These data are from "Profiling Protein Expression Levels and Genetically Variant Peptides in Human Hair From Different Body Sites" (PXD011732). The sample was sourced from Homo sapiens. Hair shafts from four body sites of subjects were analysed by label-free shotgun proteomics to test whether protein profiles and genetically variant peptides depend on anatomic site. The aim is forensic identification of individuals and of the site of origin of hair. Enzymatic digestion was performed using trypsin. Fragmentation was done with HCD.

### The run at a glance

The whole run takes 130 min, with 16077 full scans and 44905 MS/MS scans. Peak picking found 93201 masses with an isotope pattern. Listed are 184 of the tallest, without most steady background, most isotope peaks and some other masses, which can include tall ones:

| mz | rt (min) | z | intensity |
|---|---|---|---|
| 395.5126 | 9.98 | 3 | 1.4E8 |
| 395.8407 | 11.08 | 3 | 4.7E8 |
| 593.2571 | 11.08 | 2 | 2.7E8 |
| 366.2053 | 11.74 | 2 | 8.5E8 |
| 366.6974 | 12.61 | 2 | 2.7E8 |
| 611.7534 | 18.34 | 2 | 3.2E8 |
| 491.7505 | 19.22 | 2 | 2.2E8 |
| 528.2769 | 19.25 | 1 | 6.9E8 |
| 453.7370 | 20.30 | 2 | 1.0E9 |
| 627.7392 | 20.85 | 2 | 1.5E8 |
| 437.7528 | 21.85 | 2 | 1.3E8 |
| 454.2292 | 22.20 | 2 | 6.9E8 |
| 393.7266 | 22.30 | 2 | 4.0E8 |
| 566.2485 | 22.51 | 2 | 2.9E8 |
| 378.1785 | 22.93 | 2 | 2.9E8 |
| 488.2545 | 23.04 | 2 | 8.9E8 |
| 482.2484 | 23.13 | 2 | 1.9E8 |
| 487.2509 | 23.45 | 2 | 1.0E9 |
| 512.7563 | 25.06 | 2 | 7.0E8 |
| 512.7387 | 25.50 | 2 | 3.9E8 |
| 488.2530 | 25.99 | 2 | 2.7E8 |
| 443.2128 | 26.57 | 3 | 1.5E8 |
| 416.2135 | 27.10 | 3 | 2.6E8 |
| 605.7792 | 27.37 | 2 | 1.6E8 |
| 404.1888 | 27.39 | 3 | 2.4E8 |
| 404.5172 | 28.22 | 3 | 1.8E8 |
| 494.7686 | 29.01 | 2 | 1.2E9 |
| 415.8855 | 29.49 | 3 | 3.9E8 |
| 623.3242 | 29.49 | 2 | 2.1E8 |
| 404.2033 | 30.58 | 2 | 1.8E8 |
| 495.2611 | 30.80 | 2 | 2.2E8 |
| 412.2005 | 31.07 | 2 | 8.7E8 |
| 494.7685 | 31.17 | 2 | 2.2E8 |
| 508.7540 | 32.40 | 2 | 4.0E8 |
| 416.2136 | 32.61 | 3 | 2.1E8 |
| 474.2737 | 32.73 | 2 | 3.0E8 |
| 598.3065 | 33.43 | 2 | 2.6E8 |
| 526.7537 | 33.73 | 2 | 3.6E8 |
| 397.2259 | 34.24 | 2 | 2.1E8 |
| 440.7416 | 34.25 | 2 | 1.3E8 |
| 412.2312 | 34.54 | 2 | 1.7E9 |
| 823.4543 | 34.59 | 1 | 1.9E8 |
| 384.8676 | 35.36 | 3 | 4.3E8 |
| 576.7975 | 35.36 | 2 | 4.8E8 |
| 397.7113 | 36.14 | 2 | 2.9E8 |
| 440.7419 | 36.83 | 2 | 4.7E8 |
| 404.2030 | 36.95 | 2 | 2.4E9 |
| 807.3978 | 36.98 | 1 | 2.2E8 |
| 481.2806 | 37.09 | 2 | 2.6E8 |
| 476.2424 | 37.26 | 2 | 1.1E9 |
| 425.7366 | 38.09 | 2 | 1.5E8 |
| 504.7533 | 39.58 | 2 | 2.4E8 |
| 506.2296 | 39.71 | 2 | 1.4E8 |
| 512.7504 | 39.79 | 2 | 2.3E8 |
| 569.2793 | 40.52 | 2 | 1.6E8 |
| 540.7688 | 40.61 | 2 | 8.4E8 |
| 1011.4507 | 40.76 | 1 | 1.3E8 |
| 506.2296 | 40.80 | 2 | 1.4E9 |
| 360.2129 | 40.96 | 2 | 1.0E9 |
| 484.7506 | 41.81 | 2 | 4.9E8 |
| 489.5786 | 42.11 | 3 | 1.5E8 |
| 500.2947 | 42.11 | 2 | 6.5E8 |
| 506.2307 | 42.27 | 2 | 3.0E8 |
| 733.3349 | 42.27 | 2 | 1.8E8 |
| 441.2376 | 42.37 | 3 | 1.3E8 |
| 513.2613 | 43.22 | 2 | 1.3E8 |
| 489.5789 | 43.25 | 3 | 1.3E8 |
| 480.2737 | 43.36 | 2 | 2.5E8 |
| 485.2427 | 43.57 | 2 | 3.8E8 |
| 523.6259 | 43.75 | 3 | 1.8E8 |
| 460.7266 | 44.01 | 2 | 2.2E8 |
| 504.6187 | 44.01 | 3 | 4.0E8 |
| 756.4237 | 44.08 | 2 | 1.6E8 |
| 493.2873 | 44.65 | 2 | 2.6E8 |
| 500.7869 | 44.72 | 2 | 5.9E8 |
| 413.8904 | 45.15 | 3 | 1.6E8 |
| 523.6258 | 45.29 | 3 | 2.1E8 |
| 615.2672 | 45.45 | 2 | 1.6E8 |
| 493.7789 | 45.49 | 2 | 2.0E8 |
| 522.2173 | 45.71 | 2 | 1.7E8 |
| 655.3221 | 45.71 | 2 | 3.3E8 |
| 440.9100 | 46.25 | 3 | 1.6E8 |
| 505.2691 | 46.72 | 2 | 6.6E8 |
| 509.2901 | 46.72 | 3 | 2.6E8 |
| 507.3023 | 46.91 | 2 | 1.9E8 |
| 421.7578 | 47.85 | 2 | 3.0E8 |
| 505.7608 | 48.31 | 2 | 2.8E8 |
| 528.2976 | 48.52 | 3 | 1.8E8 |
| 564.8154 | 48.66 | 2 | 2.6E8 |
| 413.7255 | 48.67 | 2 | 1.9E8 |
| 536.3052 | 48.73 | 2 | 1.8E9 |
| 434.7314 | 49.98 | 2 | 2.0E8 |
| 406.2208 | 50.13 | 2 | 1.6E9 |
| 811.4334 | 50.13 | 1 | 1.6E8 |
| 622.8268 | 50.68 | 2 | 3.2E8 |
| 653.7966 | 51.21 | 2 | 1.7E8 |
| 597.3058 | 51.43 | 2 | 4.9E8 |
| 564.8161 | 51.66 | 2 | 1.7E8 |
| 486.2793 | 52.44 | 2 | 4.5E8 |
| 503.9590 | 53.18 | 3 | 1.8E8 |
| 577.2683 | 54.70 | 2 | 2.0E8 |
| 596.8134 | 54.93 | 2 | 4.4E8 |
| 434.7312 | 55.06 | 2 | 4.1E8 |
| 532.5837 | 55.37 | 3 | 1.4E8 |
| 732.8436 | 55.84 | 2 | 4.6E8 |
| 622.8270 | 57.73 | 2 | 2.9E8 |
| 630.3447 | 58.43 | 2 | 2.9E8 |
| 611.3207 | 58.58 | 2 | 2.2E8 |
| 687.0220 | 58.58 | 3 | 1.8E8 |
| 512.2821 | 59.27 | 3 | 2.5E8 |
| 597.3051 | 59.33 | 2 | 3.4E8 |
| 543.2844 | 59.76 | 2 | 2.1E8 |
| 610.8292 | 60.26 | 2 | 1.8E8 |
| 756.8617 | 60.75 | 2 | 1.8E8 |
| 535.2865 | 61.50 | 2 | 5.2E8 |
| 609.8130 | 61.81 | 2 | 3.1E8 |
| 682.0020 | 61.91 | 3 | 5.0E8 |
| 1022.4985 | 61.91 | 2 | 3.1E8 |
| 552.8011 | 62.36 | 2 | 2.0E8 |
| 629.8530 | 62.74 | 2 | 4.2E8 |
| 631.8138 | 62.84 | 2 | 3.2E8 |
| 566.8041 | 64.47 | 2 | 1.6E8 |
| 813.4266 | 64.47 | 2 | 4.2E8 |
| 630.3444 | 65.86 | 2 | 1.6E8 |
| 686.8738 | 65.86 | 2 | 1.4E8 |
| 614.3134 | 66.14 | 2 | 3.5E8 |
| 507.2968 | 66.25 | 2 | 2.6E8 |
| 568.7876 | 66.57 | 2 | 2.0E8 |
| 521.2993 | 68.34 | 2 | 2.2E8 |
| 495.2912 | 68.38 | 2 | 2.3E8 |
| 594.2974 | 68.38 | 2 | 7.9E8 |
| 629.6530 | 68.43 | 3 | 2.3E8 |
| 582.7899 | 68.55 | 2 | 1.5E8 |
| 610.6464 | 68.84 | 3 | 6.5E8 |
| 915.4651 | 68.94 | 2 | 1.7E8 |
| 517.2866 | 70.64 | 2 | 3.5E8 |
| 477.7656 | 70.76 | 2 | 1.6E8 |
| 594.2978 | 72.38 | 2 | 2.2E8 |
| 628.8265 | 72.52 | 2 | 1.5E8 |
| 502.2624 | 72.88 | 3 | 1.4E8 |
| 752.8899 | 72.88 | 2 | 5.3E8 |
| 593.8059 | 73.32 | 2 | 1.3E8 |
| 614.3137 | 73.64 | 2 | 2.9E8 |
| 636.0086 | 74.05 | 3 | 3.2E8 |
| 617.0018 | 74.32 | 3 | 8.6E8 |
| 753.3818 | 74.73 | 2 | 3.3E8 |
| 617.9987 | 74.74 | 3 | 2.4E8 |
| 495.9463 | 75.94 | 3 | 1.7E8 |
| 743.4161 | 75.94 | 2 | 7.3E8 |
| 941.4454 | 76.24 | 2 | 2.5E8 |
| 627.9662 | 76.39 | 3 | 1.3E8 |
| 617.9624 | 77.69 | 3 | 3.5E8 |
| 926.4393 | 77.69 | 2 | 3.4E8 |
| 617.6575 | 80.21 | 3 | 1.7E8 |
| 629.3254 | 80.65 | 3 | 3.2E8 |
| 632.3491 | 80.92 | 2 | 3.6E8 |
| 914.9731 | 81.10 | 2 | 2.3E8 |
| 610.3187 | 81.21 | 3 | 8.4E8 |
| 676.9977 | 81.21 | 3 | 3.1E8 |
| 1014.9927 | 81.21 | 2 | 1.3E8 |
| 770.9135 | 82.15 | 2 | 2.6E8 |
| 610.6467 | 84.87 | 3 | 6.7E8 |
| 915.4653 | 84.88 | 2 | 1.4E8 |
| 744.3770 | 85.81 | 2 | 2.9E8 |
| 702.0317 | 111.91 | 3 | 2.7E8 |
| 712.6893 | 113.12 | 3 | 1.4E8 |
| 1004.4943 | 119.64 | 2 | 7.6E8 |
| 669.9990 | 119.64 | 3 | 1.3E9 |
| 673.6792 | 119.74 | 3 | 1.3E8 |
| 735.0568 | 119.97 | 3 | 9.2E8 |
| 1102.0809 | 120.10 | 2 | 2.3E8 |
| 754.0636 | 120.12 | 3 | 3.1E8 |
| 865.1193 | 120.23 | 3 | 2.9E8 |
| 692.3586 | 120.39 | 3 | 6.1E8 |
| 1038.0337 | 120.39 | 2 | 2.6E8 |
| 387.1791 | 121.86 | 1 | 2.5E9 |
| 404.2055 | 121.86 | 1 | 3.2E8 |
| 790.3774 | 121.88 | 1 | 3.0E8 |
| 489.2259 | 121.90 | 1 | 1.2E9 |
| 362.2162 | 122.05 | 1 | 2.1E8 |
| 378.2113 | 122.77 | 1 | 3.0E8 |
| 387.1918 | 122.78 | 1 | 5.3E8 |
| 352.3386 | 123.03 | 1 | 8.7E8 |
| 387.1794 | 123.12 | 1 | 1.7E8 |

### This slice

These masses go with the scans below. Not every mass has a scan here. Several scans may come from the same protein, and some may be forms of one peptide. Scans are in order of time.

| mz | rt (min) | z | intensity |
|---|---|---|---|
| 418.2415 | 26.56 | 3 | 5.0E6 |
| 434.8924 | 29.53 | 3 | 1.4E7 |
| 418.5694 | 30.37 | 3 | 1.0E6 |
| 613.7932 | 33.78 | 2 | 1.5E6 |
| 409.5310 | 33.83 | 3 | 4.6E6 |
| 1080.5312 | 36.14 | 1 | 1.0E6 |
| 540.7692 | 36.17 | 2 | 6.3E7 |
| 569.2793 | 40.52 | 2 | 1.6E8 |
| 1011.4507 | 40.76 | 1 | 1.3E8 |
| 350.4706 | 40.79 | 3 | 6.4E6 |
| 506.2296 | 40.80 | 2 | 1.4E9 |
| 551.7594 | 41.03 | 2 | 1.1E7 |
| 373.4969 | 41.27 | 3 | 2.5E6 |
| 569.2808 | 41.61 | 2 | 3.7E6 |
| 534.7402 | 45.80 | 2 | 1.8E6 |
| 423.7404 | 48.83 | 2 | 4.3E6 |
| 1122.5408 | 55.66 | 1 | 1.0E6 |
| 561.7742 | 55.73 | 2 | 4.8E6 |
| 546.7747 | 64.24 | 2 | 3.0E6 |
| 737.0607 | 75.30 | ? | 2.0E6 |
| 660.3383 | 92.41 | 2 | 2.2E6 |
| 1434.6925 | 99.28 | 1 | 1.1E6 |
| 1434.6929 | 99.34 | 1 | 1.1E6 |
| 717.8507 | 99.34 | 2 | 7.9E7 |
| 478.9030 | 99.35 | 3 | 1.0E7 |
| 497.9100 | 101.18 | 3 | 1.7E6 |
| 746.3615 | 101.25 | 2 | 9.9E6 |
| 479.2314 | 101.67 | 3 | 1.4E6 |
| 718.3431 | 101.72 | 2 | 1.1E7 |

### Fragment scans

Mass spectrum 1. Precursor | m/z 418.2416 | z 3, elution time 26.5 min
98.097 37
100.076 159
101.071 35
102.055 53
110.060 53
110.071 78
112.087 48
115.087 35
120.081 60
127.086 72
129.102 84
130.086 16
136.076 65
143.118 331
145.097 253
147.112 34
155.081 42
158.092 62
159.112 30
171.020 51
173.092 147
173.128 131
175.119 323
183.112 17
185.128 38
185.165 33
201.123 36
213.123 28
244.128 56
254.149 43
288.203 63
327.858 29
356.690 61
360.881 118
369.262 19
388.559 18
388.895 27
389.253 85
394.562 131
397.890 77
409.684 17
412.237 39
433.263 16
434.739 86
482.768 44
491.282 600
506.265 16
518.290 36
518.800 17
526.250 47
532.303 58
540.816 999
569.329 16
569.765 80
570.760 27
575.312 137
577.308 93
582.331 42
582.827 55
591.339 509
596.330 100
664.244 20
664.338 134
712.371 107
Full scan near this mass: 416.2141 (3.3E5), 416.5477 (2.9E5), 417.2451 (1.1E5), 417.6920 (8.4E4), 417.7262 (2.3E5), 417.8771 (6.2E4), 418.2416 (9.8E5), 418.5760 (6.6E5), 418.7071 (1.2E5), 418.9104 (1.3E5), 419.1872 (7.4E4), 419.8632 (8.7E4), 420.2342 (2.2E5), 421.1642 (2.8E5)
Marked peaks:
175.12 → y1
288.20 → y2
389.25 → y3
518.29 → y4
575.31 → y5
712.37 → y6
356.69 → y6^2+
434.74 → y7^2+
491.28 → y8^2+
327.86 → y8^3+
540.82 → y9^2+
360.88 → y9^3+
591.34 → y10^2+
394.56 → y10^3+
173.09 → b2
158.09 → y1-NH3
482.77 → y8-NH3^2+
532.30 → y9-NH3^2+
582.33 → y10-H2O^2+
582.83 → y10-NH3^2+
155.08 → b2-H2O
254.15 → b3-H2O
145.10 → a2
412.24 → precursor-H2O^3+
173.13 → int. TV-CO
183.11 → int. TV-H2O
201.12 → int. TV
369.26 → int. VIR
102.06 → imm. E
110.07 → imm. H
112.09 → imm. R-NH3
Best candidate: ATVIRHGETLR - secure, 99%

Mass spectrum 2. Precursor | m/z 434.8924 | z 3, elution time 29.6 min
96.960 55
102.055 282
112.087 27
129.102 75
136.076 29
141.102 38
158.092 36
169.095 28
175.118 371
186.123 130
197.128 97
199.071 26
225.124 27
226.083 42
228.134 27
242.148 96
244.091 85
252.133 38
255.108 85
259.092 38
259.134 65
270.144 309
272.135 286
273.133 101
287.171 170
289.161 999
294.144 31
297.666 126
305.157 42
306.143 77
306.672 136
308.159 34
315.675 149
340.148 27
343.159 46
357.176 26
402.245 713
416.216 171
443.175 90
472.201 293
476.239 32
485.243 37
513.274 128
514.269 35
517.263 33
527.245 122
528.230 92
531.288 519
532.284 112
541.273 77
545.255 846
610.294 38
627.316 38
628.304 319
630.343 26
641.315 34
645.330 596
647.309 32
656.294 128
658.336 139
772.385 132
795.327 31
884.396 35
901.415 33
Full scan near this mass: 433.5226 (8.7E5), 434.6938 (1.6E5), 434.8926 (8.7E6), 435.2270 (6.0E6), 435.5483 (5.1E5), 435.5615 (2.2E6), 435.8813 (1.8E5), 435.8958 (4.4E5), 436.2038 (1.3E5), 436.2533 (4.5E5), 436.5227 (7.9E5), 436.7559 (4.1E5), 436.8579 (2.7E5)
Marked peaks:
175.12 → y1
289.16 → y2
402.25 → y3
531.29 → y4
645.33 → y5
287.17 → b2
416.22 → b3
545.26 → b4
273.13 → b4^2+
658.34 → b5
772.39 → b6
901.42 → b7
158.09 → y1-NH3
272.14 → y2-NH3
513.27 → y4-H2O
627.32 → y5-H2O
628.30 → y5-NH3
270.14 → b2-NH3
527.25 → b4-H2O
528.23 → b4-NH3
641.32 → b5-NH3
884.40 → b7-NH3
517.26 → a4
630.34 → a5
226.08 → int. NE-H2O
228.13 → int. IN
244.09 → int. NE
259.09 → int. EE
357.18 → int. EIN
102.06 → imm. E
112.09 → imm. R-NH3
Best candidate: (+57.02)-TKEEINELNR - favoured, 65% / TK(+57.02)EEINELNR - outside chance, 10%
The fragments leave the site open.

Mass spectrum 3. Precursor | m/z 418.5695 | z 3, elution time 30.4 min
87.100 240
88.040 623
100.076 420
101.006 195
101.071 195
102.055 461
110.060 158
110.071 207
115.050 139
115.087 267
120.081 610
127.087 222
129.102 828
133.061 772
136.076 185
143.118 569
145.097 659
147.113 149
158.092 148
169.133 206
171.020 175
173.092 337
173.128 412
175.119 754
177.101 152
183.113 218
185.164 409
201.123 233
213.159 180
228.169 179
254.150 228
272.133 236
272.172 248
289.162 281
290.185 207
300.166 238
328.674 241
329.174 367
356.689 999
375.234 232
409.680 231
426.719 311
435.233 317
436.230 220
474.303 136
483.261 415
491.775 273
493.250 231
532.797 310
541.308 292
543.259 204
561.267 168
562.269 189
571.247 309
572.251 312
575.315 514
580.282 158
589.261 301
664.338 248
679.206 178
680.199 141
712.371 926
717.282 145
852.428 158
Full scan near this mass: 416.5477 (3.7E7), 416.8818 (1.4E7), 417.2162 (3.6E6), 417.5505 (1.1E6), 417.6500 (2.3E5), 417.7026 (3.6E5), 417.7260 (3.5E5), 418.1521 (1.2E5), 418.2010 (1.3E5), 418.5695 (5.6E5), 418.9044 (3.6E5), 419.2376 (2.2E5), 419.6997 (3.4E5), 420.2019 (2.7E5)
Against scan 1, the neutral mass is about 0.98 Da heavier. Recurring here: scan 1's b2, y1, y5, y6 and y6^2+. Shifted by that mass, divided by the ion's charge: that scan's y7^2+ to 435.23, y8^2+ to 491.78, y9^2+ to 541.31.
Marked peaks:
175.12 → y1
575.32 → y5
712.37 → y6
356.69 → y6^2+
435.23 → y7^2+
491.78 → y8^2+
541.31 → y9^2+
173.09 → b2
158.09 → y1-NH3
852.43 → y7-NH3
426.72 → y7-NH3^2+
483.26 → y8-NH3^2+
532.80 → y9-NH3^2+
254.15 → b3-H2O
145.10 → a2
102.06 → imm. E
110.07 → imm. H
Best candidate: ATVIR(+0.98)HGETLR - probable, 90%

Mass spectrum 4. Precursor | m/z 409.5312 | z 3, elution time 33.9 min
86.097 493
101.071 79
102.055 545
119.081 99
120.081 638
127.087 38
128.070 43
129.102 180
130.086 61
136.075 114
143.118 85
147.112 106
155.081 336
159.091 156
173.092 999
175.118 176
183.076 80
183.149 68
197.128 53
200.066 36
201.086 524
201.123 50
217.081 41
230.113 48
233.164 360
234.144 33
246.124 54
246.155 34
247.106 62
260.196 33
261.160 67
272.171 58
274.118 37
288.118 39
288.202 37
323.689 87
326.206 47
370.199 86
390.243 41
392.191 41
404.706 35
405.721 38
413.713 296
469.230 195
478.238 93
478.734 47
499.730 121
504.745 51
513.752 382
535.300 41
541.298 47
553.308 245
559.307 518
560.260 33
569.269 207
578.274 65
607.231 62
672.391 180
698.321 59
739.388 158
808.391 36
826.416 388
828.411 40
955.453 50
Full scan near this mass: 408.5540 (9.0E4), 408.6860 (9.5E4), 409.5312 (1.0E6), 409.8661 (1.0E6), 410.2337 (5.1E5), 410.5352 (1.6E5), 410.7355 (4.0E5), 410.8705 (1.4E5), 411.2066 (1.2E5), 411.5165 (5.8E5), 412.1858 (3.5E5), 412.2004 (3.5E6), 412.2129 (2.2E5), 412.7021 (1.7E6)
Marked peaks:
147.11 → y1
234.14 → y2
390.24 → y3
553.31 → y4
739.39 → y5
370.20 → y5^2+
826.42 → y6
413.71 → y6^2+
955.45 → y7
478.24 → y7^2+
513.75 → y8^2+
578.27 → y9^2+
201.09 → b2
129.10 → y1-H2O
130.09 → y1-NH3
535.30 → y4-H2O
404.71 → y6-H2O^2+
469.23 → y7-H2O^2+
504.75 → y8-H2O^2+
569.27 → y9-H2O^2+
183.08 → b2-H2O
173.09 → a2
217.08 → int. ES
246.12 → int. SW-CO
274.12 → int. SW
288.12 → int. AES
102.06 → imm. E
136.08 → imm. Y
159.09 → imm. W
Best candidate: AEAESWYRSK - secure, 99%

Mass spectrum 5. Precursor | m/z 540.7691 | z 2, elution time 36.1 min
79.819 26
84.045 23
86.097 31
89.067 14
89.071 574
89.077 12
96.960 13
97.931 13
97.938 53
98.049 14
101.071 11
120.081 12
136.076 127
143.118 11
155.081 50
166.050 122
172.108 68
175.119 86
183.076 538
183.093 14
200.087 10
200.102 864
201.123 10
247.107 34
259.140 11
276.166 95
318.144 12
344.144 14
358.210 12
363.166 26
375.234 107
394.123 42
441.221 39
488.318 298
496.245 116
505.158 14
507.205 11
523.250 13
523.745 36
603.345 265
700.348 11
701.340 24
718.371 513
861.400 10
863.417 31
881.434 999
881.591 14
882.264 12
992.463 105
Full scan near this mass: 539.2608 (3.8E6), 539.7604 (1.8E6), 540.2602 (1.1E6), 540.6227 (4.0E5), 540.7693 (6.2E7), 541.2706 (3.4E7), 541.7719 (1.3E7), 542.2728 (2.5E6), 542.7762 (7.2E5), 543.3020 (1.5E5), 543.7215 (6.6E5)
Marked peaks:
175.12 → y1
276.17 → y2
375.23 → y3
488.32 → y4
603.35 → y5
718.37 → y6
881.43 → y7
441.22 → y7^2+
200.10 → b2
363.17 → b3
259.14 → y2-NH3
358.21 → y3-NH3
701.34 → y6-NH3
863.42 → y7-H2O
992.46 → y8-NH3
496.25 → y8-H2O^2+
183.08 → b2-NH3
172.11 → a2
201.12 → int. VT
344.14 → int. DDI
394.12 → int. YDD
507.21 → int. YDDI
84.05 → imm. Q-NH3
86.10 → imm. L/I
101.07 → imm. Q
136.08 → imm. Y
Best candidate: AQYDDIVTR - secure, 99%

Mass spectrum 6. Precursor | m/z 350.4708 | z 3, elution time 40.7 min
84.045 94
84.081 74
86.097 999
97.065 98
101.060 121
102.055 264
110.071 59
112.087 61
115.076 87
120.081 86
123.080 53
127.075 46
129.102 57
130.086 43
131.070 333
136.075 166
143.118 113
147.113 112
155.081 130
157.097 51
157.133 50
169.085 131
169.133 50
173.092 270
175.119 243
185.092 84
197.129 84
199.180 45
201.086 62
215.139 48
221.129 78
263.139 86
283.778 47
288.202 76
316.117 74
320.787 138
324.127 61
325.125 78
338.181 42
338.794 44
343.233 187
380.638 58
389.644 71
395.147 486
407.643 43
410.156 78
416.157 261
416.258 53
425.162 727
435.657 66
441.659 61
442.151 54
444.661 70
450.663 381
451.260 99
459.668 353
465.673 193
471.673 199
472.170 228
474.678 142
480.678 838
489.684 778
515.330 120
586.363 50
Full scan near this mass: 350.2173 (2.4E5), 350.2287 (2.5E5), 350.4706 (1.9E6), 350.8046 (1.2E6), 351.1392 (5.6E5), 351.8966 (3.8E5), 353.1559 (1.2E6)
Relative to scan 4, the neutral mass is about 177.18 Da lighter. Recurring here: scan 4's b2. Moved by the same mass, divided by the ion's charge: that scan's y7^2+ to 389.64 (y5^2+ here), y8^2+ to 425.16 (y6^2+ here), y9^2+ to 489.68 (y7^2+ here).
Marked peaks:
175.12 → y1
338.18 → y2
389.64 → y5^2+
425.16 → y6^2+
283.78 → y6^3+
489.68 → y7^2+
201.09 → b2
380.64 → y5-H2O^2+
416.16 → y6-H2O^2+
480.68 → y7-H2O^2+
173.09 → a2
84.05 → imm. E-H2O
102.06 → imm. E
112.09 → imm. R-NH3
136.08 → imm. Y
Best candidate: AEAESWYR with a calcium ion in place of two protons (+37.947 Da); the site is not settled - probable, 90%

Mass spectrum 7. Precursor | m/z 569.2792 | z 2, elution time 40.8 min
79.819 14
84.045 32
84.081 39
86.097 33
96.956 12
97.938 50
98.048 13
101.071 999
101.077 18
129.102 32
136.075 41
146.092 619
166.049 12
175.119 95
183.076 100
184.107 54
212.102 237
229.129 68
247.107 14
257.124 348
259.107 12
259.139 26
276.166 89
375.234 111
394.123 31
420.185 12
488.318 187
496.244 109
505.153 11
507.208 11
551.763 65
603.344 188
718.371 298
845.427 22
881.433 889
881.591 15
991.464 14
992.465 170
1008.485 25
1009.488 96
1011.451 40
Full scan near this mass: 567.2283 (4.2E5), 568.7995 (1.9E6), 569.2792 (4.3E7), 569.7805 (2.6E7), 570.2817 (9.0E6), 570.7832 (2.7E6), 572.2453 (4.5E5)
Compared with scan 5, this peptide measures about 57.02 Da heavier. The peaks in common include that scan's y1, y2, y3, y4, y5, y6 and y7. Shifted by that mass: scan 5's b2 to 257.12, b3 to 420.19.
Marked peaks:
175.12 → y1
276.17 → y2
375.23 → y3
488.32 → y4
603.34 → y5
718.37 → y6
881.43 → y7
1009.49 → y8
257.12 → b2
420.19 → b3
259.14 → y2-NH3
992.47 → y8-NH3
496.24 → y8-H2O^2+
101.07 → a1
229.13 → a2
394.12 → int. YDD
507.21 → int. YDDI
84.05 → imm. Q-NH3
86.10 → imm. L/I
136.08 → imm. Y
Best candidate: (+57.02)-AQYDDIVTR - probable, 90%

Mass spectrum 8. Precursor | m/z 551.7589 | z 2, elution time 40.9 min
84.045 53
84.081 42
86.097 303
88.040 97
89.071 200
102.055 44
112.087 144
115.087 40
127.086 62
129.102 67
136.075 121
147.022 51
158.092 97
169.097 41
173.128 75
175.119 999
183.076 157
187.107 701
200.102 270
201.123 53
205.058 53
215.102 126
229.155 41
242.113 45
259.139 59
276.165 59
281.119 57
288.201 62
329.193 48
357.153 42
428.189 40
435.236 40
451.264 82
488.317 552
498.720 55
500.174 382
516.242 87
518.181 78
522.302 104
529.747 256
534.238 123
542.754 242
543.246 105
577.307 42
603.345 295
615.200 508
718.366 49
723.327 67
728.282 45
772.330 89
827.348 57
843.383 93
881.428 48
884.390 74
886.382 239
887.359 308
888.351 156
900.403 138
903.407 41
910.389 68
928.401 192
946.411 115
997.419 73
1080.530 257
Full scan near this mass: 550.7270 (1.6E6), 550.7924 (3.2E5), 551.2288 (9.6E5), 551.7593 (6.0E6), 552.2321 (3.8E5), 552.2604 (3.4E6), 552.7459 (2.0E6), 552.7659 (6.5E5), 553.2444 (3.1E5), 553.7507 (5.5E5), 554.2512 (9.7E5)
Relative to scan 5, the neutral mass is about 21.98 Da heavier. Recurring here: that scan's b2, y1, y2, y4 and y5. Shifted by that mass: scan 5's y7 to 903.41.
Marked peaks:
175.12 → y1
276.17 → y2
488.32 → y4
603.35 → y5
903.41 → y7
516.24 → y8^2+
200.10 → b2
500.17 → b4
615.20 → b5
728.28 → b6
827.35 → b7
928.40 → b8
158.09 → y1-NH3
259.14 → y2-NH3
723.33 → y6-NH3
886.38 → y7-NH3
183.08 → b2-NH3
910.39 → b8-H2O
900.40 → a8
542.75 → precursor-H2O^2+
543.25 → precursor-NH3^2+
173.13 → int. VT-CO
201.12 → int. VT
84.05 → imm. Q-NH3
86.10 → imm. L/I
88.04 → imm. D
112.09 → imm. R-NH3
136.08 → imm. Y
Best candidate: AQYDDIVTR, carrying a sodium ion in place of a proton (+21.982 Da) at an undetermined site - probable, 90%

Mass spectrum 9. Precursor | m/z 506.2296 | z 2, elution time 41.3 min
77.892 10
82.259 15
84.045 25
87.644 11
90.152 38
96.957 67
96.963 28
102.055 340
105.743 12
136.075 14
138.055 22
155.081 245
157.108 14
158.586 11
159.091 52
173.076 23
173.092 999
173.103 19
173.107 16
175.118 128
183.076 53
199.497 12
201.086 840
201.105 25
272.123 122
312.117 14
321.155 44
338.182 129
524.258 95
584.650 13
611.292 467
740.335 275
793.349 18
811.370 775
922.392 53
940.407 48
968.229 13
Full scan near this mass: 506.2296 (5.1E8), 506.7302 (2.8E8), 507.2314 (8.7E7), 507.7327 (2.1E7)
Relative to scan 6, the neutral mass is about 37.95 Da lighter. The peaks in common include scan 6's b2, y1 and y2.
Marked peaks:
175.12 → y1
338.18 → y2
524.26 → y3
611.29 → y4
740.34 → y5
811.37 → y6
940.41 → y7
201.09 → b2
272.12 → b3
157.11 → y1-H2O
321.16 → y2-NH3
922.39 → y7-H2O
183.08 → b2-H2O
173.09 → a2
84.05 → imm. E-H2O
102.06 → imm. E
136.08 → imm. Y
159.09 → imm. W
Best candidate: AEAESWYR - secure, 99%

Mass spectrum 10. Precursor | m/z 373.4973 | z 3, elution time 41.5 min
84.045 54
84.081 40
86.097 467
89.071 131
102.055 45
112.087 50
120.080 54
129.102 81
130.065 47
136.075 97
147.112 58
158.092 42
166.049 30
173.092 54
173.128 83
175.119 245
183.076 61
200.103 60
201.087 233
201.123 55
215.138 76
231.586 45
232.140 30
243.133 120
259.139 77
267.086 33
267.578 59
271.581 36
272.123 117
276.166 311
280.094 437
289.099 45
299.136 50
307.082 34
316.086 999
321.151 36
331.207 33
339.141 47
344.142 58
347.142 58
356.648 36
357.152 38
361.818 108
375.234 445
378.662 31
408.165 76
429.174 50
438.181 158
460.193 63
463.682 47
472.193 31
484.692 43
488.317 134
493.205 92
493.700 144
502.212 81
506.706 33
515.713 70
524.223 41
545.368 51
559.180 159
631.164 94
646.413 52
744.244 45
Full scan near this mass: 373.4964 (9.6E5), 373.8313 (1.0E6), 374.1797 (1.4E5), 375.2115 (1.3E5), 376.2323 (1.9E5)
Relative to scan 7, this peptide measures about 19.07 Da lighter. The peaks in common include that scan's y1, y2, y3 and y4.
Marked peaks:
175.12 → y1
276.17 → y2
375.23 → y3
488.32 → y4
321.15 → y5^2+
378.66 → y6^2+
460.19 → y7^2+
524.22 → y8^2+
200.10 → b2
631.16 → b5
744.24 → b6
158.09 → y1-NH3
259.14 → y2-NH3
515.71 → y8-NH3^2+
183.08 → b2-NH3
84.05 → imm. Q-NH3
86.10 → imm. L/I
112.09 → imm. R-NH3
136.08 → imm. Y
Best candidate: AQYDDIVTR, carrying a calcium ion in place of two protons (+37.947 Da) at an undetermined site - probable, 90%

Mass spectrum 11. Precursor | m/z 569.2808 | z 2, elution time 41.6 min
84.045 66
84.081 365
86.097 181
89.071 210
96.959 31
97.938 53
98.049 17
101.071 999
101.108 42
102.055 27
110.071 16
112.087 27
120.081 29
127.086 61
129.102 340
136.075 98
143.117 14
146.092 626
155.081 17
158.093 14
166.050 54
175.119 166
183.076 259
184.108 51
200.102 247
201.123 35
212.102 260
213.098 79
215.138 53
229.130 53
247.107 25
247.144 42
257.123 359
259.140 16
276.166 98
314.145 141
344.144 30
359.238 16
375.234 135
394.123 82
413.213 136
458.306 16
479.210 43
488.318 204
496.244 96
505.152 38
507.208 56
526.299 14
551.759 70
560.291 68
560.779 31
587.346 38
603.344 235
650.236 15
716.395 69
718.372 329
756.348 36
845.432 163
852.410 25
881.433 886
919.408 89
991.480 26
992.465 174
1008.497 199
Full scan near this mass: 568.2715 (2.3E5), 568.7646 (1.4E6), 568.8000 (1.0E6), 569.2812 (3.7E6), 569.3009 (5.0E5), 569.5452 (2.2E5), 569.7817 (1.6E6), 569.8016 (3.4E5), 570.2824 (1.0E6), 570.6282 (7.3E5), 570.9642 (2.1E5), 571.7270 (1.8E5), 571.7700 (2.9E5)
Same precursor as scan 7. Recurring here: that scan's b2, y1, y2, y3, y4, y5, y6 and y7.
Marked peaks:
175.12 → y1
276.17 → y2
375.23 → y3
488.32 → y4
603.34 → y5
718.37 → y6
881.43 → y7
257.12 → b2
650.24 → b5
158.09 → y1-NH3
259.14 → y2-NH3
991.48 → y8-H2O
992.47 → y8-NH3
496.24 → y8-H2O^2+
101.07 → a1
229.13 → a2
201.12 → int. VT
344.14 → int. DDI
394.12 → int. YDD
507.21 → int. YDDI
84.05 → imm. Q-NH3
86.10 → imm. L/I
112.09 → imm. R-NH3
136.08 → imm. Y
Best candidate: (+57.02)-AQYDDIVTR - favoured, 75%

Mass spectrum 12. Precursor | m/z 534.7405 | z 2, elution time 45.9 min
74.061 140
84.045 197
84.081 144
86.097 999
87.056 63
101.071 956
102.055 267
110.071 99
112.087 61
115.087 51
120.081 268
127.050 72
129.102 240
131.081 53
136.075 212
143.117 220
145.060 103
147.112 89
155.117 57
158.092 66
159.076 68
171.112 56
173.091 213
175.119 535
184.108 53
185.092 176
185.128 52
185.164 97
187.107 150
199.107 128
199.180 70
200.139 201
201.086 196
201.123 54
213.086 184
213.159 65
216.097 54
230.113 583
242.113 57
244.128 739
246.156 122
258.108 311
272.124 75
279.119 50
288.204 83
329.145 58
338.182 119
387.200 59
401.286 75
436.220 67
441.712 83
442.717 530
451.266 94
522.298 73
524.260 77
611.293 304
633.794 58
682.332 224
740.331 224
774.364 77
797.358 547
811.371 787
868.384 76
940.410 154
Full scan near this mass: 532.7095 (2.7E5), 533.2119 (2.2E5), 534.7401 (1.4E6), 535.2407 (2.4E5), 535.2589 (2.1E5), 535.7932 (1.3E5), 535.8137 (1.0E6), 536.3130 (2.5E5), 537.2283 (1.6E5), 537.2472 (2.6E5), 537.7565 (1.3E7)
Against scan 9, this peptide measures about 57.02 Da heavier. Recurring here: that scan's y1, y2, y3, y4, y5, y6 and y7. Shifted by that mass: scan 9's b2 to 258.11, b3 to 329.15.
Marked peaks:
175.12 → y1
338.18 → y2
524.26 → y3
611.29 → y4
740.33 → y5
811.37 → y6
940.41 → y7
258.11 → b2
329.15 → b3
158.09 → y1-NH3
101.07 → a1
230.11 → a2
84.05 → imm. E-H2O
102.06 → imm. E
112.09 → imm. R-NH3
136.08 → imm. Y
Best candidate: (+57.02)-AEAESWYR - favoured, 80%

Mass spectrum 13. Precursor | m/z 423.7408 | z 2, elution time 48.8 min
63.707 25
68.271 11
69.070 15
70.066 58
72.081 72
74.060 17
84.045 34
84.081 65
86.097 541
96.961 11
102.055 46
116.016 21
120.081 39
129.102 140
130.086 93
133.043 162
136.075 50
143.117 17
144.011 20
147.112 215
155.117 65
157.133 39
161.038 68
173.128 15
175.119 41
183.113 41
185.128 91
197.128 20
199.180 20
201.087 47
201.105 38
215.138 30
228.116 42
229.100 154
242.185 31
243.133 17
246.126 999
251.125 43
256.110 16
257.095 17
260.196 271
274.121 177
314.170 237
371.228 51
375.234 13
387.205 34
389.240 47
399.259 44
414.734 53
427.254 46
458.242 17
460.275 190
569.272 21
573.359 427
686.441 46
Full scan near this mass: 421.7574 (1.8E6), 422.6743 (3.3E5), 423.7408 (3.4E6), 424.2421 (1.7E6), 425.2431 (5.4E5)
Marked peaks:
147.11 → y1
260.20 → y2
389.24 → y3
460.28 → y4
573.36 → y5
686.44 → y6
274.12 → b2
387.21 → b3
458.24 → b4
129.10 → y1-H2O
130.09 → y1-NH3
242.19 → y2-H2O
371.23 → y3-H2O
256.11 → b2-H2O
569.27 → b5-H2O
133.04 → a1
246.13 → a2
414.73 → precursor-H2O^2+
157.13 → int. IA-CO
185.13 → int. IA
201.09 → int. AE
215.14 → int. EI-CO
243.13 → int. EI
314.17 → int. IAE
427.25 → int. IIAE
84.05 → imm. E-H2O
84.08 → imm. K-NH3
86.10 → imm. L/I
102.06 → imm. E
Best candidate: C(+57.02)IIAEIK - secure, 99%

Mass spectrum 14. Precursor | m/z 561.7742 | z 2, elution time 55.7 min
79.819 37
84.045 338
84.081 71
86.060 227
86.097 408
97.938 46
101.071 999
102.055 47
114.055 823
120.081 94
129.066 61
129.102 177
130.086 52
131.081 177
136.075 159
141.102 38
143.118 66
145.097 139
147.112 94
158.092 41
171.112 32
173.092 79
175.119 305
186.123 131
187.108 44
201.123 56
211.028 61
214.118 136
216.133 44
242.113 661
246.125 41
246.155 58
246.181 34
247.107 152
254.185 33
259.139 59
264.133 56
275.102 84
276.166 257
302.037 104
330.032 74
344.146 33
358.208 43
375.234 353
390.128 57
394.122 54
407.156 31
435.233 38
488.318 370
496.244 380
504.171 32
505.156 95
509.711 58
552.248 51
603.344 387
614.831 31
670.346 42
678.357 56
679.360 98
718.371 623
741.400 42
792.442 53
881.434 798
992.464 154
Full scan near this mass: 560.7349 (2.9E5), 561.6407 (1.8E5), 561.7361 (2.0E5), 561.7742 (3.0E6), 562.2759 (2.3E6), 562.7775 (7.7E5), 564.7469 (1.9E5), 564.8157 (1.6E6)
Relative to scan 7, the neutral mass is about 15.01 Da lighter. Recurring here: that scan's y1, y2, y3, y4, y5, y6 and y7. Shifted by that mass: that scan's b2 to 242.11.
Marked peaks:
175.12 → y1
276.17 → y2
375.23 → y3
488.32 → y4
603.34 → y5
718.37 → y6
881.43 → y7
114.06 → b1
242.11 → b2
158.09 → y1-NH3
259.14 → y2-NH3
358.21 → y3-NH3
992.46 → y8-NH3
496.24 → y8-H2O^2+
86.06 → a1
214.12 → a2
201.12 → int. VT
344.15 → int. DDI
394.12 → int. YDD
407.16 → int. QYD
84.05 → imm. Q-NH3
86.10 → imm. L/I
101.07 → imm. Q
136.08 → imm. Y
Best candidate: (+42.01)-AQYDDIVTR - probable, 90%

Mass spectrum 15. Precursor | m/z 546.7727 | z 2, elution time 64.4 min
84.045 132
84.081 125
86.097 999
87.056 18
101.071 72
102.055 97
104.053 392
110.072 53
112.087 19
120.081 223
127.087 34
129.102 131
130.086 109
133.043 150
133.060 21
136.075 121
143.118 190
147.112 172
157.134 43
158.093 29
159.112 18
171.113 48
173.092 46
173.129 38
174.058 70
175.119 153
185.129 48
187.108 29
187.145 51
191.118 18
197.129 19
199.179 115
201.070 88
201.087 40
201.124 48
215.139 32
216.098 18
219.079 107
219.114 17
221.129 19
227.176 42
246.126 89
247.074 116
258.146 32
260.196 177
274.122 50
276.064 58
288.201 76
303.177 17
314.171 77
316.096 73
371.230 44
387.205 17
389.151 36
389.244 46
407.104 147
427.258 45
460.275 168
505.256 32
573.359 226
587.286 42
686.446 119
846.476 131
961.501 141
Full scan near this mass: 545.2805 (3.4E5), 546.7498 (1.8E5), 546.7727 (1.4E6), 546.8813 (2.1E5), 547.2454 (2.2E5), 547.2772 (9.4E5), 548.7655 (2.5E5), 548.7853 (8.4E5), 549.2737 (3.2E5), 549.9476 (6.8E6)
Against scan 13, the neutral mass is about 246.06 Da heavier. Shared peaks include scan 13's y1, y2, y4, y5 and y6.
Marked peaks:
147.11 → y1
260.20 → y2
460.28 → y4
573.36 → y5
686.45 → y6
846.48 → y7
961.50 → y8
247.07 → b2
407.10 → b3
129.10 → y1-H2O
130.09 → y1-NH3
371.23 → y3-H2O
219.08 → a2
157.13 → int. IA-CO
173.09 → int. AE-CO
185.13 → int. IA
199.18 → int. II-CO
201.09 → int. AE
227.18 → int. II
246.13 → int. C(+57.02)I-CO
274.12 → int. C(+57.02)I
276.06 → int. DC(+57.02)
314.17 → int. IAE
387.21 → int. C(+57.02)II
389.15 → int. DC(+57.02)I
84.05 → imm. E-H2O
84.08 → imm. K-NH3
86.10 → imm. L/I
102.06 → imm. E
104.05 → imm. M
133.04 → imm. C(cam)
Best candidate: MDC(+57.02)IIAEIK - secure, 99%

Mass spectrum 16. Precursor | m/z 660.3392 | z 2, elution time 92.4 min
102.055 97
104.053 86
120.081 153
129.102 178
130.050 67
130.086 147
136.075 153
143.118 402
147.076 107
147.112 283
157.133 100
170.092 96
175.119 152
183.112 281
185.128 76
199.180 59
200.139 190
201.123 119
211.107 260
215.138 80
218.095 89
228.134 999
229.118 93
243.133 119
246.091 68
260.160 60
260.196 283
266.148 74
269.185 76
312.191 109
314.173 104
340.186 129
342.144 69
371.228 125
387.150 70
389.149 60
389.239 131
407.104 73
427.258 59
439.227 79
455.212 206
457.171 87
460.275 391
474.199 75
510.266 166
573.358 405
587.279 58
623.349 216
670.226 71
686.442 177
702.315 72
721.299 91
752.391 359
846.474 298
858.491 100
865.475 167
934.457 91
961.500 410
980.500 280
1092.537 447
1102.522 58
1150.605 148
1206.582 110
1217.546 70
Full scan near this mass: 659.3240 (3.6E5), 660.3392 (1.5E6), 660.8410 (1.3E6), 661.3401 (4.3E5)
Against scan 15, this peptide measures about 227.13 Da heavier. Recurring here: scan 15's y1, y2, y4, y5, y6, y7 and y8. Moved by the same mass: scan 15's b2 to 474.20 (b4 here).
Marked peaks:
147.11 → y1
260.20 → y2
389.24 → y3
460.28 → y4
573.36 → y5
686.44 → y6
846.47 → y7
961.50 → y8
1092.54 → y9
1206.58 → y10
228.13 → b2
474.20 → b4
129.10 → y1-H2O
130.09 → y1-NH3
371.23 → y3-H2O
211.11 → b2-NH3
342.14 → b3-NH3
457.17 → b4-NH3
200.14 → a2
157.13 → int. IA-CO
185.13 → int. IA
215.14 → int. EI-CO
218.10 → int. NM-CO
243.13 → int. EI
246.09 → int. NM
389.15 → int. DC(+57.02)I
407.10 → int. MDC(+57.02)
102.06 → imm. E
104.05 → imm. M
Best candidate: LNMDC(+57.02)IIAEIK - secure, 99%

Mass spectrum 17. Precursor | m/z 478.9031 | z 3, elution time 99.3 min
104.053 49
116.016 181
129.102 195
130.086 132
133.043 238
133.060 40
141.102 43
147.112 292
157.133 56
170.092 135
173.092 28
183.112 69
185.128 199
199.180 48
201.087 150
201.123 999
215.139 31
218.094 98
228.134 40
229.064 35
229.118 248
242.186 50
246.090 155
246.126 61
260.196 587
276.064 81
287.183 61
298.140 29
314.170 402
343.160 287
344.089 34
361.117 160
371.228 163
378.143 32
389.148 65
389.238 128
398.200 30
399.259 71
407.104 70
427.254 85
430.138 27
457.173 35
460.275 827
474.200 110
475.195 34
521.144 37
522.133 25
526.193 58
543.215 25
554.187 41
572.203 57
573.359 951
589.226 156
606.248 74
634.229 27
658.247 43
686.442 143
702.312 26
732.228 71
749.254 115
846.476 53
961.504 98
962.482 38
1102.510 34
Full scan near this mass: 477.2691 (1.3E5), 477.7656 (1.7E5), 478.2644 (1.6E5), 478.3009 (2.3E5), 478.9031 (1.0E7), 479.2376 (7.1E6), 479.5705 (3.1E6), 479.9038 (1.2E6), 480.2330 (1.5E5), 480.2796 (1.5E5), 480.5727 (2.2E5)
Compared with scan 16, the neutral mass is about 115.02 Da heavier. Recurring here: scan 16's y1, y2, y3, y4, y5, y6, y7 and y8. Shifted by that mass: scan 16's b2 to 343.16 (b3 here), b4 to 589.23 (b5 here).
Marked peaks:
147.11 → y1
260.20 → y2
389.24 → y3
460.28 → y4
573.36 → y5
287.18 → y5^2+
686.44 → y6
846.48 → y7
961.50 → y8
229.12 → b2
343.16 → b3
474.20 → b4
589.23 → b5
749.25 → b6
129.10 → y1-H2O
130.09 → y1-NH3
242.19 → y2-H2O
371.23 → y3-H2O
457.17 → b4-NH3
572.20 → b5-NH3
732.23 → b6-NH3
201.12 → a2
157.13 → int. IA-CO
173.09 → int. AE-CO
185.13 → int. IA
201.09 → int. AE
218.09 → int. NM-CO
228.13 → int. LN
246.09 → int. NM
276.06 → int. DC(+57.02)
314.17 → int. IAE
361.12 → int. NMD
389.15 → int. DC(+57.02)I
407.10 → int. MDC(+57.02)
427.25 → int. IIAE
521.14 → int. NMDC(+57.02)
104.05 → imm. M
133.04 → imm. C(cam)
Best candidate: DLNMDC(+57.02)IIAEIK - secure, 99%

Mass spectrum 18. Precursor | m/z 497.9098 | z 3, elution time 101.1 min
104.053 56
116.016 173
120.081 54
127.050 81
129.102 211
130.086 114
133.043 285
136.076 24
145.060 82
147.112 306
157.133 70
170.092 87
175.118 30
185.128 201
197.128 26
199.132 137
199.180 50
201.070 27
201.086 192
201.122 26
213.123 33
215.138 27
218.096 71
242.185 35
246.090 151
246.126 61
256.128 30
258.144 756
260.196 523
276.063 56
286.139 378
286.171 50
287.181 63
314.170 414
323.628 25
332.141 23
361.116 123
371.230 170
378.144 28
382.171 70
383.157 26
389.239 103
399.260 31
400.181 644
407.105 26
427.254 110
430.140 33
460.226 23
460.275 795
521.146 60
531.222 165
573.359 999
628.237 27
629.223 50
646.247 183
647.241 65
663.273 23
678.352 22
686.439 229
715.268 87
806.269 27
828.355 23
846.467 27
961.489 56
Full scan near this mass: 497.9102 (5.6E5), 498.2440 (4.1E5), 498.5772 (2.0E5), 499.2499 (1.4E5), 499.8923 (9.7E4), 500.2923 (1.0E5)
Against scan 17, this peptide measures about 57.02 Da heavier. The peaks in common include scan 17's y2, y3, y4, y5, y5^2+, y6, y7 and y8. Moved by the same mass: scan 17's b2 to 286.14, b3 to 400.18, b4 to 531.22, b5 to 646.25, b6 to 806.27.
Marked peaks:
147.11 → y1
260.20 → y2
389.24 → y3
460.28 → y4
573.36 → y5
287.18 → y5^2+
686.44 → y6
846.47 → y7
961.49 → y8
286.14 → b2
400.18 → b3
531.22 → b4
646.25 → b5
806.27 → b6
129.10 → y1-H2O
130.09 → y1-NH3
242.19 → y2-H2O
371.23 → y3-H2O
382.17 → b3-H2O
383.16 → b3-NH3
628.24 → b5-H2O
629.22 → b5-NH3
145.06 → a1
258.14 → a2
157.13 → int. IA-CO
185.13 → int. IA
201.09 → int. AE
218.10 → int. NM-CO
246.09 → int. NM
276.06 → int. DC(+57.02)
314.17 → int. IAE
361.12 → int. NMD
407.11 → int. MDC(+57.02)
427.25 → int. IIAE
521.15 → int. NMDC(+57.02)
104.05 → imm. M
133.04 → imm. C(cam)
Best candidate: (+57.02)-DLNMDC(+57.02)IIAEIK - uncertain, 60% / D(+57.02)LNMDC(+57.02)IIAEIK - outside chance, 10%
The fragments leave the site open.

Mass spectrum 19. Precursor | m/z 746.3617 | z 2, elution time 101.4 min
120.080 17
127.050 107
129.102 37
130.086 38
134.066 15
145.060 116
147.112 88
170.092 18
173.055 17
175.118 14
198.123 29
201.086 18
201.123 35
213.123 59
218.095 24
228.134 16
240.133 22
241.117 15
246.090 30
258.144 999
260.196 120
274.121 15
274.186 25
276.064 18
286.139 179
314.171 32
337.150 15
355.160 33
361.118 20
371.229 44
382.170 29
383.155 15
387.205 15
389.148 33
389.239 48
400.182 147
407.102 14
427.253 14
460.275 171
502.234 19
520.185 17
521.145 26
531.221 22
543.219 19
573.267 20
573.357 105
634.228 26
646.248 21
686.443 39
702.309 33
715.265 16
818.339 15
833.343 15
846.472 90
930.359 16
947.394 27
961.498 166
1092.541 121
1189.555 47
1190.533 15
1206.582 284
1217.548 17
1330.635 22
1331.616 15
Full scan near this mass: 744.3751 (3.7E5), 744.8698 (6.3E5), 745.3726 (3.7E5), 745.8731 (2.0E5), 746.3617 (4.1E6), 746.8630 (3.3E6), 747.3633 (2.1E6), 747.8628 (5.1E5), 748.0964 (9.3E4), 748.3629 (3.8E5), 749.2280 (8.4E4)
Relative to scan 17, this peptide measures about 57.02 Da heavier. Recurring here: scan 17's y1, y2, y3, y4, y5, y6, y7 and y8. Shifted by that mass: scan 17's b2 to 286.14, b3 to 400.18, b4 to 531.22, b5 to 646.25.
Marked peaks:
147.11 → y1
260.20 → y2
389.24 → y3
460.28 → y4
573.36 → y5
686.44 → y6
846.47 → y7
961.50 → y8
1092.54 → y9
1206.58 → y10
173.06 → b1
286.14 → b2
400.18 → b3
531.22 → b4
646.25 → b5
129.10 → y1-H2O
130.09 → y1-NH3
371.23 → y3-H2O
1189.56 → y10-NH3
382.17 → b3-H2O
383.16 → b3-NH3
145.06 → a1
258.14 → a2
201.09 → int. AE
218.10 → int. NM-CO
228.13 → int. LN
246.09 → int. NM
274.12 → int. C(+57.02)I
276.06 → int. DC(+57.02)
314.17 → int. IAE
361.12 → int. NMD
387.21 → int. C(+57.02)II
389.15 → int. DC(+57.02)I
407.10 → int. MDC(+57.02)
427.25 → int. IIAE
502.23 → int. DC(+57.02)II
520.19 → int. MDC(+57.02)I
521.15 → int. NMDC(+57.02)
Best candidate: (+57.02)-DLNMDC(+57.02)IIAEIK - uncertain, 50% / D(+57.02)LNMDC(+57.02)IIAEIK - uncertain, 40%
The fragments leave the site open.

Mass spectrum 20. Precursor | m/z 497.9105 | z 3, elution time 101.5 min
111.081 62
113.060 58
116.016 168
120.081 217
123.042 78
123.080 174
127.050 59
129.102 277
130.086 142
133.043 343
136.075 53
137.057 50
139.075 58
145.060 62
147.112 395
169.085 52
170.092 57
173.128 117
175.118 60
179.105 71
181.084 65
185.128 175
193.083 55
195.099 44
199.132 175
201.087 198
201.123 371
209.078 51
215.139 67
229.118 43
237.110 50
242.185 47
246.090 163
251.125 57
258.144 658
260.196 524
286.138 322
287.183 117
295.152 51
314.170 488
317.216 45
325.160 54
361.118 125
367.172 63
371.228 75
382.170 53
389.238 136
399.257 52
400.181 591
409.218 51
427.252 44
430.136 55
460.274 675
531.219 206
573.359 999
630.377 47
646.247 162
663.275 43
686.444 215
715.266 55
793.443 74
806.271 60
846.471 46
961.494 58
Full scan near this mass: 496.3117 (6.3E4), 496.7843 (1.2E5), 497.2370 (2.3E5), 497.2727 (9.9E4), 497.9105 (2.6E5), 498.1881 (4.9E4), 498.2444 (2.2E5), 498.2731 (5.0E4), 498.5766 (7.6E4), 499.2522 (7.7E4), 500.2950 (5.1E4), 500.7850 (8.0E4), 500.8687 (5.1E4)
Against scan 17, the neutral mass is about 57.02 Da heavier. Shared peaks include scan 17's y2, y3, y4, y5, y5^2+, y6, y7 and y8. Shifted by that mass: that scan's b2 to 286.14, b3 to 400.18, b4 to 531.22, b5 to 646.25, b6 to 806.27.
Marked peaks:
147.11 → y1
260.20 → y2
389.24 → y3
460.27 → y4
573.36 → y5
287.18 → y5^2+
686.44 → y6
846.47 → y7
961.49 → y8
286.14 → b2
400.18 → b3
531.22 → b4
646.25 → b5
806.27 → b6
129.10 → y1-H2O
130.09 → y1-NH3
242.19 → y2-H2O
371.23 → y3-H2O
382.17 → b3-H2O
145.06 → a1
258.14 → a2
185.13 → int. IA
201.09 → int. AE
246.09 → int. NM
314.17 → int. IAE
361.12 → int. NMD
427.25 → int. IIAE
133.04 → imm. C(cam)
Best candidate: (+57.02)-DLNMDC(+57.02)IIAEIK - favoured, 65% / D(+57.02)LNMDC(+57.02)IIAEIK - outside chance, 10%
The fragments leave the site open.

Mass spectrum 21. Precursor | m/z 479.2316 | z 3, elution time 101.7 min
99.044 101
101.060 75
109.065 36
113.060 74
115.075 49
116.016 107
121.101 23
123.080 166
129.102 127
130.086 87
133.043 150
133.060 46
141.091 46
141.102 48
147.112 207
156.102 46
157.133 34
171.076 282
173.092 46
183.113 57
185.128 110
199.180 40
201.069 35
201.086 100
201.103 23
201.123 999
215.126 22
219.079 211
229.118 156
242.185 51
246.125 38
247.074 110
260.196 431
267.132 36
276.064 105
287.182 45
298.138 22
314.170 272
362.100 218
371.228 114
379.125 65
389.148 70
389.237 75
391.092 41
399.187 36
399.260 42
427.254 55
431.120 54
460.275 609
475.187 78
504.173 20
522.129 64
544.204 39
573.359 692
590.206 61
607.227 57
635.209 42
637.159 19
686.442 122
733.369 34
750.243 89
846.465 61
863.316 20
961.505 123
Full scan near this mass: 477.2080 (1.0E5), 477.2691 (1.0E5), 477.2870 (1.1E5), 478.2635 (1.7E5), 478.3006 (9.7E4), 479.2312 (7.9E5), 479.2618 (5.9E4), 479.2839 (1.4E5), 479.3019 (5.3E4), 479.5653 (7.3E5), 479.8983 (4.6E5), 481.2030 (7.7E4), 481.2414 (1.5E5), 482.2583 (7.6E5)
Relative to scan 17, the neutral mass is about 0.99 Da heavier. Shared peaks include scan 17's y2, y3, y4, y5, y5^2+, y6, y7 and y8. Moved by the same mass: that scan's b4 to 475.19, b5 to 590.21, b6 to 750.24.
Marked peaks:
147.11 → y1
260.20 → y2
389.24 → y3
460.28 → y4
573.36 → y5
287.18 → y5^2+
686.44 → y6
846.47 → y7
961.51 → y8
229.12 → b2
475.19 → b4
590.21 → b5
750.24 → b6
863.32 → b7
129.10 → y1-H2O
130.09 → y1-NH3
242.19 → y2-H2O
371.23 → y3-H2O
201.12 → a2
157.13 → int. IA-CO
173.09 → int. AE-CO
185.13 → int. IA
201.09 → int. AE
219.08 → int. N(+0.98)M-CO
247.07 → int. N(+0.98)M
276.06 → int. DC(+57.02)
314.17 → int. IAE
362.10 → int. N(+0.98)MD
389.15 → int. DC(+57.02)I
427.25 → int. IIAE
522.13 → int. N(+0.98)MDC(+57.02)
133.04 → imm. C(cam)
Best candidate: DLN(+0.98)MDC(+57.02)IIAEIK - probable, 95%

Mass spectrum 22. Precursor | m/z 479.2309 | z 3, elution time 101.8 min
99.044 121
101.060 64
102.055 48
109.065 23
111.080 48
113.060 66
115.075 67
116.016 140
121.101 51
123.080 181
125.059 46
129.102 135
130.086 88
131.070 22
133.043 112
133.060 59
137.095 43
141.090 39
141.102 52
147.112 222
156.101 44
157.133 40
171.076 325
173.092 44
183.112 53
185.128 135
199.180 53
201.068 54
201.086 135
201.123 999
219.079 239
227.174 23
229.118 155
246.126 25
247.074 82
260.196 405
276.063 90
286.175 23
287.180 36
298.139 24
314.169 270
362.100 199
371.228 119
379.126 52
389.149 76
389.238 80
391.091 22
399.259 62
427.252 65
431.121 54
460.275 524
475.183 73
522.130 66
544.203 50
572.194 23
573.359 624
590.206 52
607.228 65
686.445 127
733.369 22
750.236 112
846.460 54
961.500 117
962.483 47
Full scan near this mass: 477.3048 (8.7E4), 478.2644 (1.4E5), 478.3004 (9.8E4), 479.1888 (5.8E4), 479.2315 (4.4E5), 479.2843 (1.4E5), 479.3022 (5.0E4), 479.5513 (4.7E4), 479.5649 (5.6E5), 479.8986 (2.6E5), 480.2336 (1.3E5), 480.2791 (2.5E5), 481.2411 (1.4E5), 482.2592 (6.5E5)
Same precursor as scan 21 and at about the same time. Recurring here: that scan's y1, y2, y3, y4, y5, y5^2+, y6 and y8.
Marked peaks:
147.11 → y1
260.20 → y2
389.24 → y3
460.28 → y4
573.36 → y5
287.18 → y5^2+
686.45 → y6
961.50 → y8
229.12 → b2
475.18 → b4
590.21 → b5
750.24 → b6
129.10 → y1-H2O
130.09 → y1-NH3
371.23 → y3-H2O
572.19 → b5-H2O
201.12 → a2
157.13 → int. IA-CO
173.09 → int. AE-CO
185.13 → int. IA
199.18 → int. II-CO
201.09 → int. AE
219.08 → int. N(+0.98)M-CO
227.17 → int. II
247.07 → int. N(+0.98)M
276.06 → int. DC(+57.02)
314.17 → int. IAE
362.10 → int. N(+0.98)MD
389.15 → int. DC(+57.02)I
427.25 → int. IIAE
522.13 → int. N(+0.98)MDC(+57.02)
102.06 → imm. E
133.04 → imm. C(cam)
Best candidate: DLN(+0.98)MDC(+57.02)IIAEIK - probable, 95%

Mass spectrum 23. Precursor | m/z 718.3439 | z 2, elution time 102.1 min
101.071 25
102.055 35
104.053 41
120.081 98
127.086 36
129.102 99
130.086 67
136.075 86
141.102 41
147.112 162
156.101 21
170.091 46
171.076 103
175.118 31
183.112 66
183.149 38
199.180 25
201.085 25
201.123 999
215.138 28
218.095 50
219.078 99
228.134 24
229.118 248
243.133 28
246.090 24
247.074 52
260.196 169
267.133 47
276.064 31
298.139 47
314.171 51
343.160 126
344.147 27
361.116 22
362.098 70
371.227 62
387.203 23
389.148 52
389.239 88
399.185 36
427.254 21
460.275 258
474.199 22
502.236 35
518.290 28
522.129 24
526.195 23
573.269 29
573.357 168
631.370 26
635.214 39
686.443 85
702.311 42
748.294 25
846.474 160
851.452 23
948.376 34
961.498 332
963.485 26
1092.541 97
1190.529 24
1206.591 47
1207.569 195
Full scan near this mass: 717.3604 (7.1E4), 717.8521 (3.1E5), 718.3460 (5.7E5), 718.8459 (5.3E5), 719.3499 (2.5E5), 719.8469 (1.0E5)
Same neutral mass as scan 21, in a different charge state and at about the same time. Shared peaks include that scan's y1, y2, y3, y4, y5, y6, y7 and y8.
Marked peaks:
147.11 → y1
260.20 → y2
389.24 → y3
460.28 → y4
573.36 → y5
686.44 → y6
846.47 → y7
961.50 → y8
1092.54 → y9
1207.57 → y10
229.12 → b2
344.15 → b3
129.10 → y1-H2O
130.09 → y1-NH3
371.23 → y3-H2O
201.12 → a2
201.09 → int. AE
215.14 → int. EI-CO
219.08 → int. N(+0.98)M-CO
243.13 → int. EI
247.07 → int. N(+0.98)M
276.06 → int. DC(+57.02)
314.17 → int. IAE
362.10 → int. N(+0.98)MD
387.20 → int. C(+57.02)II
389.15 → int. DC(+57.02)I
427.25 → int. IIAE
502.24 → int. DC(+57.02)II
522.13 → int. N(+0.98)MDC(+57.02)
102.06 → imm. E
104.05 → imm. M
Best candidate: DLN(+0.98)MDC(+57.02)IIAEIK - probable, 95%

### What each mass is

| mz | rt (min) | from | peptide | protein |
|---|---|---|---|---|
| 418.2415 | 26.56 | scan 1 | ATVIRHGETLR | KRT86 (or a close relative) |
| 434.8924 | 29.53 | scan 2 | (+57.02)-TKEEINELNR (uncertain) | KRT86 (or a close relative), if the peptide is right |
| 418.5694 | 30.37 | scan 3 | ATVIR(+0.98)HGETLR | KRT86 (or a close relative) |
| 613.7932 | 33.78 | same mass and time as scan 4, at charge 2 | AEAESWYRSK | KRT86 (or a close relative) |
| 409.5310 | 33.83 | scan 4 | AEAESWYRSK | KRT86 (or a close relative) |
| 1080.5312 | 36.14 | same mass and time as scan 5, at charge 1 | AQYDDIVTR | KRT86 (or a close relative) |
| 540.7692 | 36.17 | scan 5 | AQYDDIVTR | KRT86 (or a close relative) |
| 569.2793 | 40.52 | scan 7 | (+57.02)-AQYDDIVTR | KRT86 (or a close relative) |
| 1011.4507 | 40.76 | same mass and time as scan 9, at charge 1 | AEAESWYR | KRT86 (or a close relative) |
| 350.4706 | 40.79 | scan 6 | AEAESWYR plus a calcium ion in place of two protons (+37.947 Da), site not determined | KRT86 (or a close relative) |
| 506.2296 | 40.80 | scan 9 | AEAESWYR | KRT86 (or a close relative) |
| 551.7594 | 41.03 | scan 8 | AQYDDIVTR + a sodium ion in place of a proton (+21.982 Da) (site open) | KRT86 (or a close relative) |
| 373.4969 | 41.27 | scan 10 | AQYDDIVTR + a calcium ion in place of two protons (+37.947 Da) (site open) | KRT86 (or a close relative) |
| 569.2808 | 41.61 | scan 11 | (+57.02)-AQYDDIVTR (uncertain) | KRT86 (or a close relative), if the peptide is right |
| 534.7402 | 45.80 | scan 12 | (+57.02)-AEAESWYR (uncertain) | KRT86 (or a close relative), if the peptide is right |
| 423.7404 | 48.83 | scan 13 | C(+57.02)IIAEIK | KRT86 (or a close relative) |
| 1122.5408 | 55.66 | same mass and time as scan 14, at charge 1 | (+42.01)-AQYDDIVTR | KRT86 (or a close relative) |
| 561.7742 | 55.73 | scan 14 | (+42.01)-AQYDDIVTR | KRT86 (or a close relative) |
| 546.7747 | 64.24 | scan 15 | MDC(+57.02)IIAEIK | KRT86 (or a close relative) |
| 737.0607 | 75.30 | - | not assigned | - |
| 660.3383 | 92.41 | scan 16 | LNMDC(+57.02)IIAEIK | KRT86 (or a close relative) |
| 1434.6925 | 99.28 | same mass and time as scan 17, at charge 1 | DLNMDC(+57.02)IIAEIK | KRT86 (or a close relative) |
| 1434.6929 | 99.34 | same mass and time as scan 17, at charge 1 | DLNMDC(+57.02)IIAEIK | KRT86 (or a close relative) |
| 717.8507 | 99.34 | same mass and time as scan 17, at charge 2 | DLNMDC(+57.02)IIAEIK | KRT86 (or a close relative) |
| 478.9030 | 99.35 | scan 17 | DLNMDC(+57.02)IIAEIK | KRT86 (or a close relative) |
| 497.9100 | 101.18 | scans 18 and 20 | (+57.02)-DLNMDC(+57.02)IIAEIK (uncertain) | KRT86 (or a close relative), if the peptide is right |
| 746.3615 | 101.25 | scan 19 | (+57.02)-DLNMDC(+57.02)IIAEIK (site uncertain) | KRT86 (or a close relative) |
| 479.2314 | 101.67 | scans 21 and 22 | DLN(+0.98)MDC(+57.02)IIAEIK | KRT86 (or a close relative) |
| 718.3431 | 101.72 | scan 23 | DLN(+0.98)MDC(+57.02)IIAEIK | KRT86 (or a close relative) |

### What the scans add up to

- Scans 1, 3, 4, 5, 6, 7, 8, 9, 10, 13, 14, 15, 16, 17, 19, 21, 22 and 23: 8 peptides of Keratin, type II cuticular Hb6 (KRT86, O43790). These scans cover residues 268-288, 291-300 and 306-316 of its 486 residues. Each could also come from a close relative. Scans 2, 11, 12, 18 and 20 may belong here too.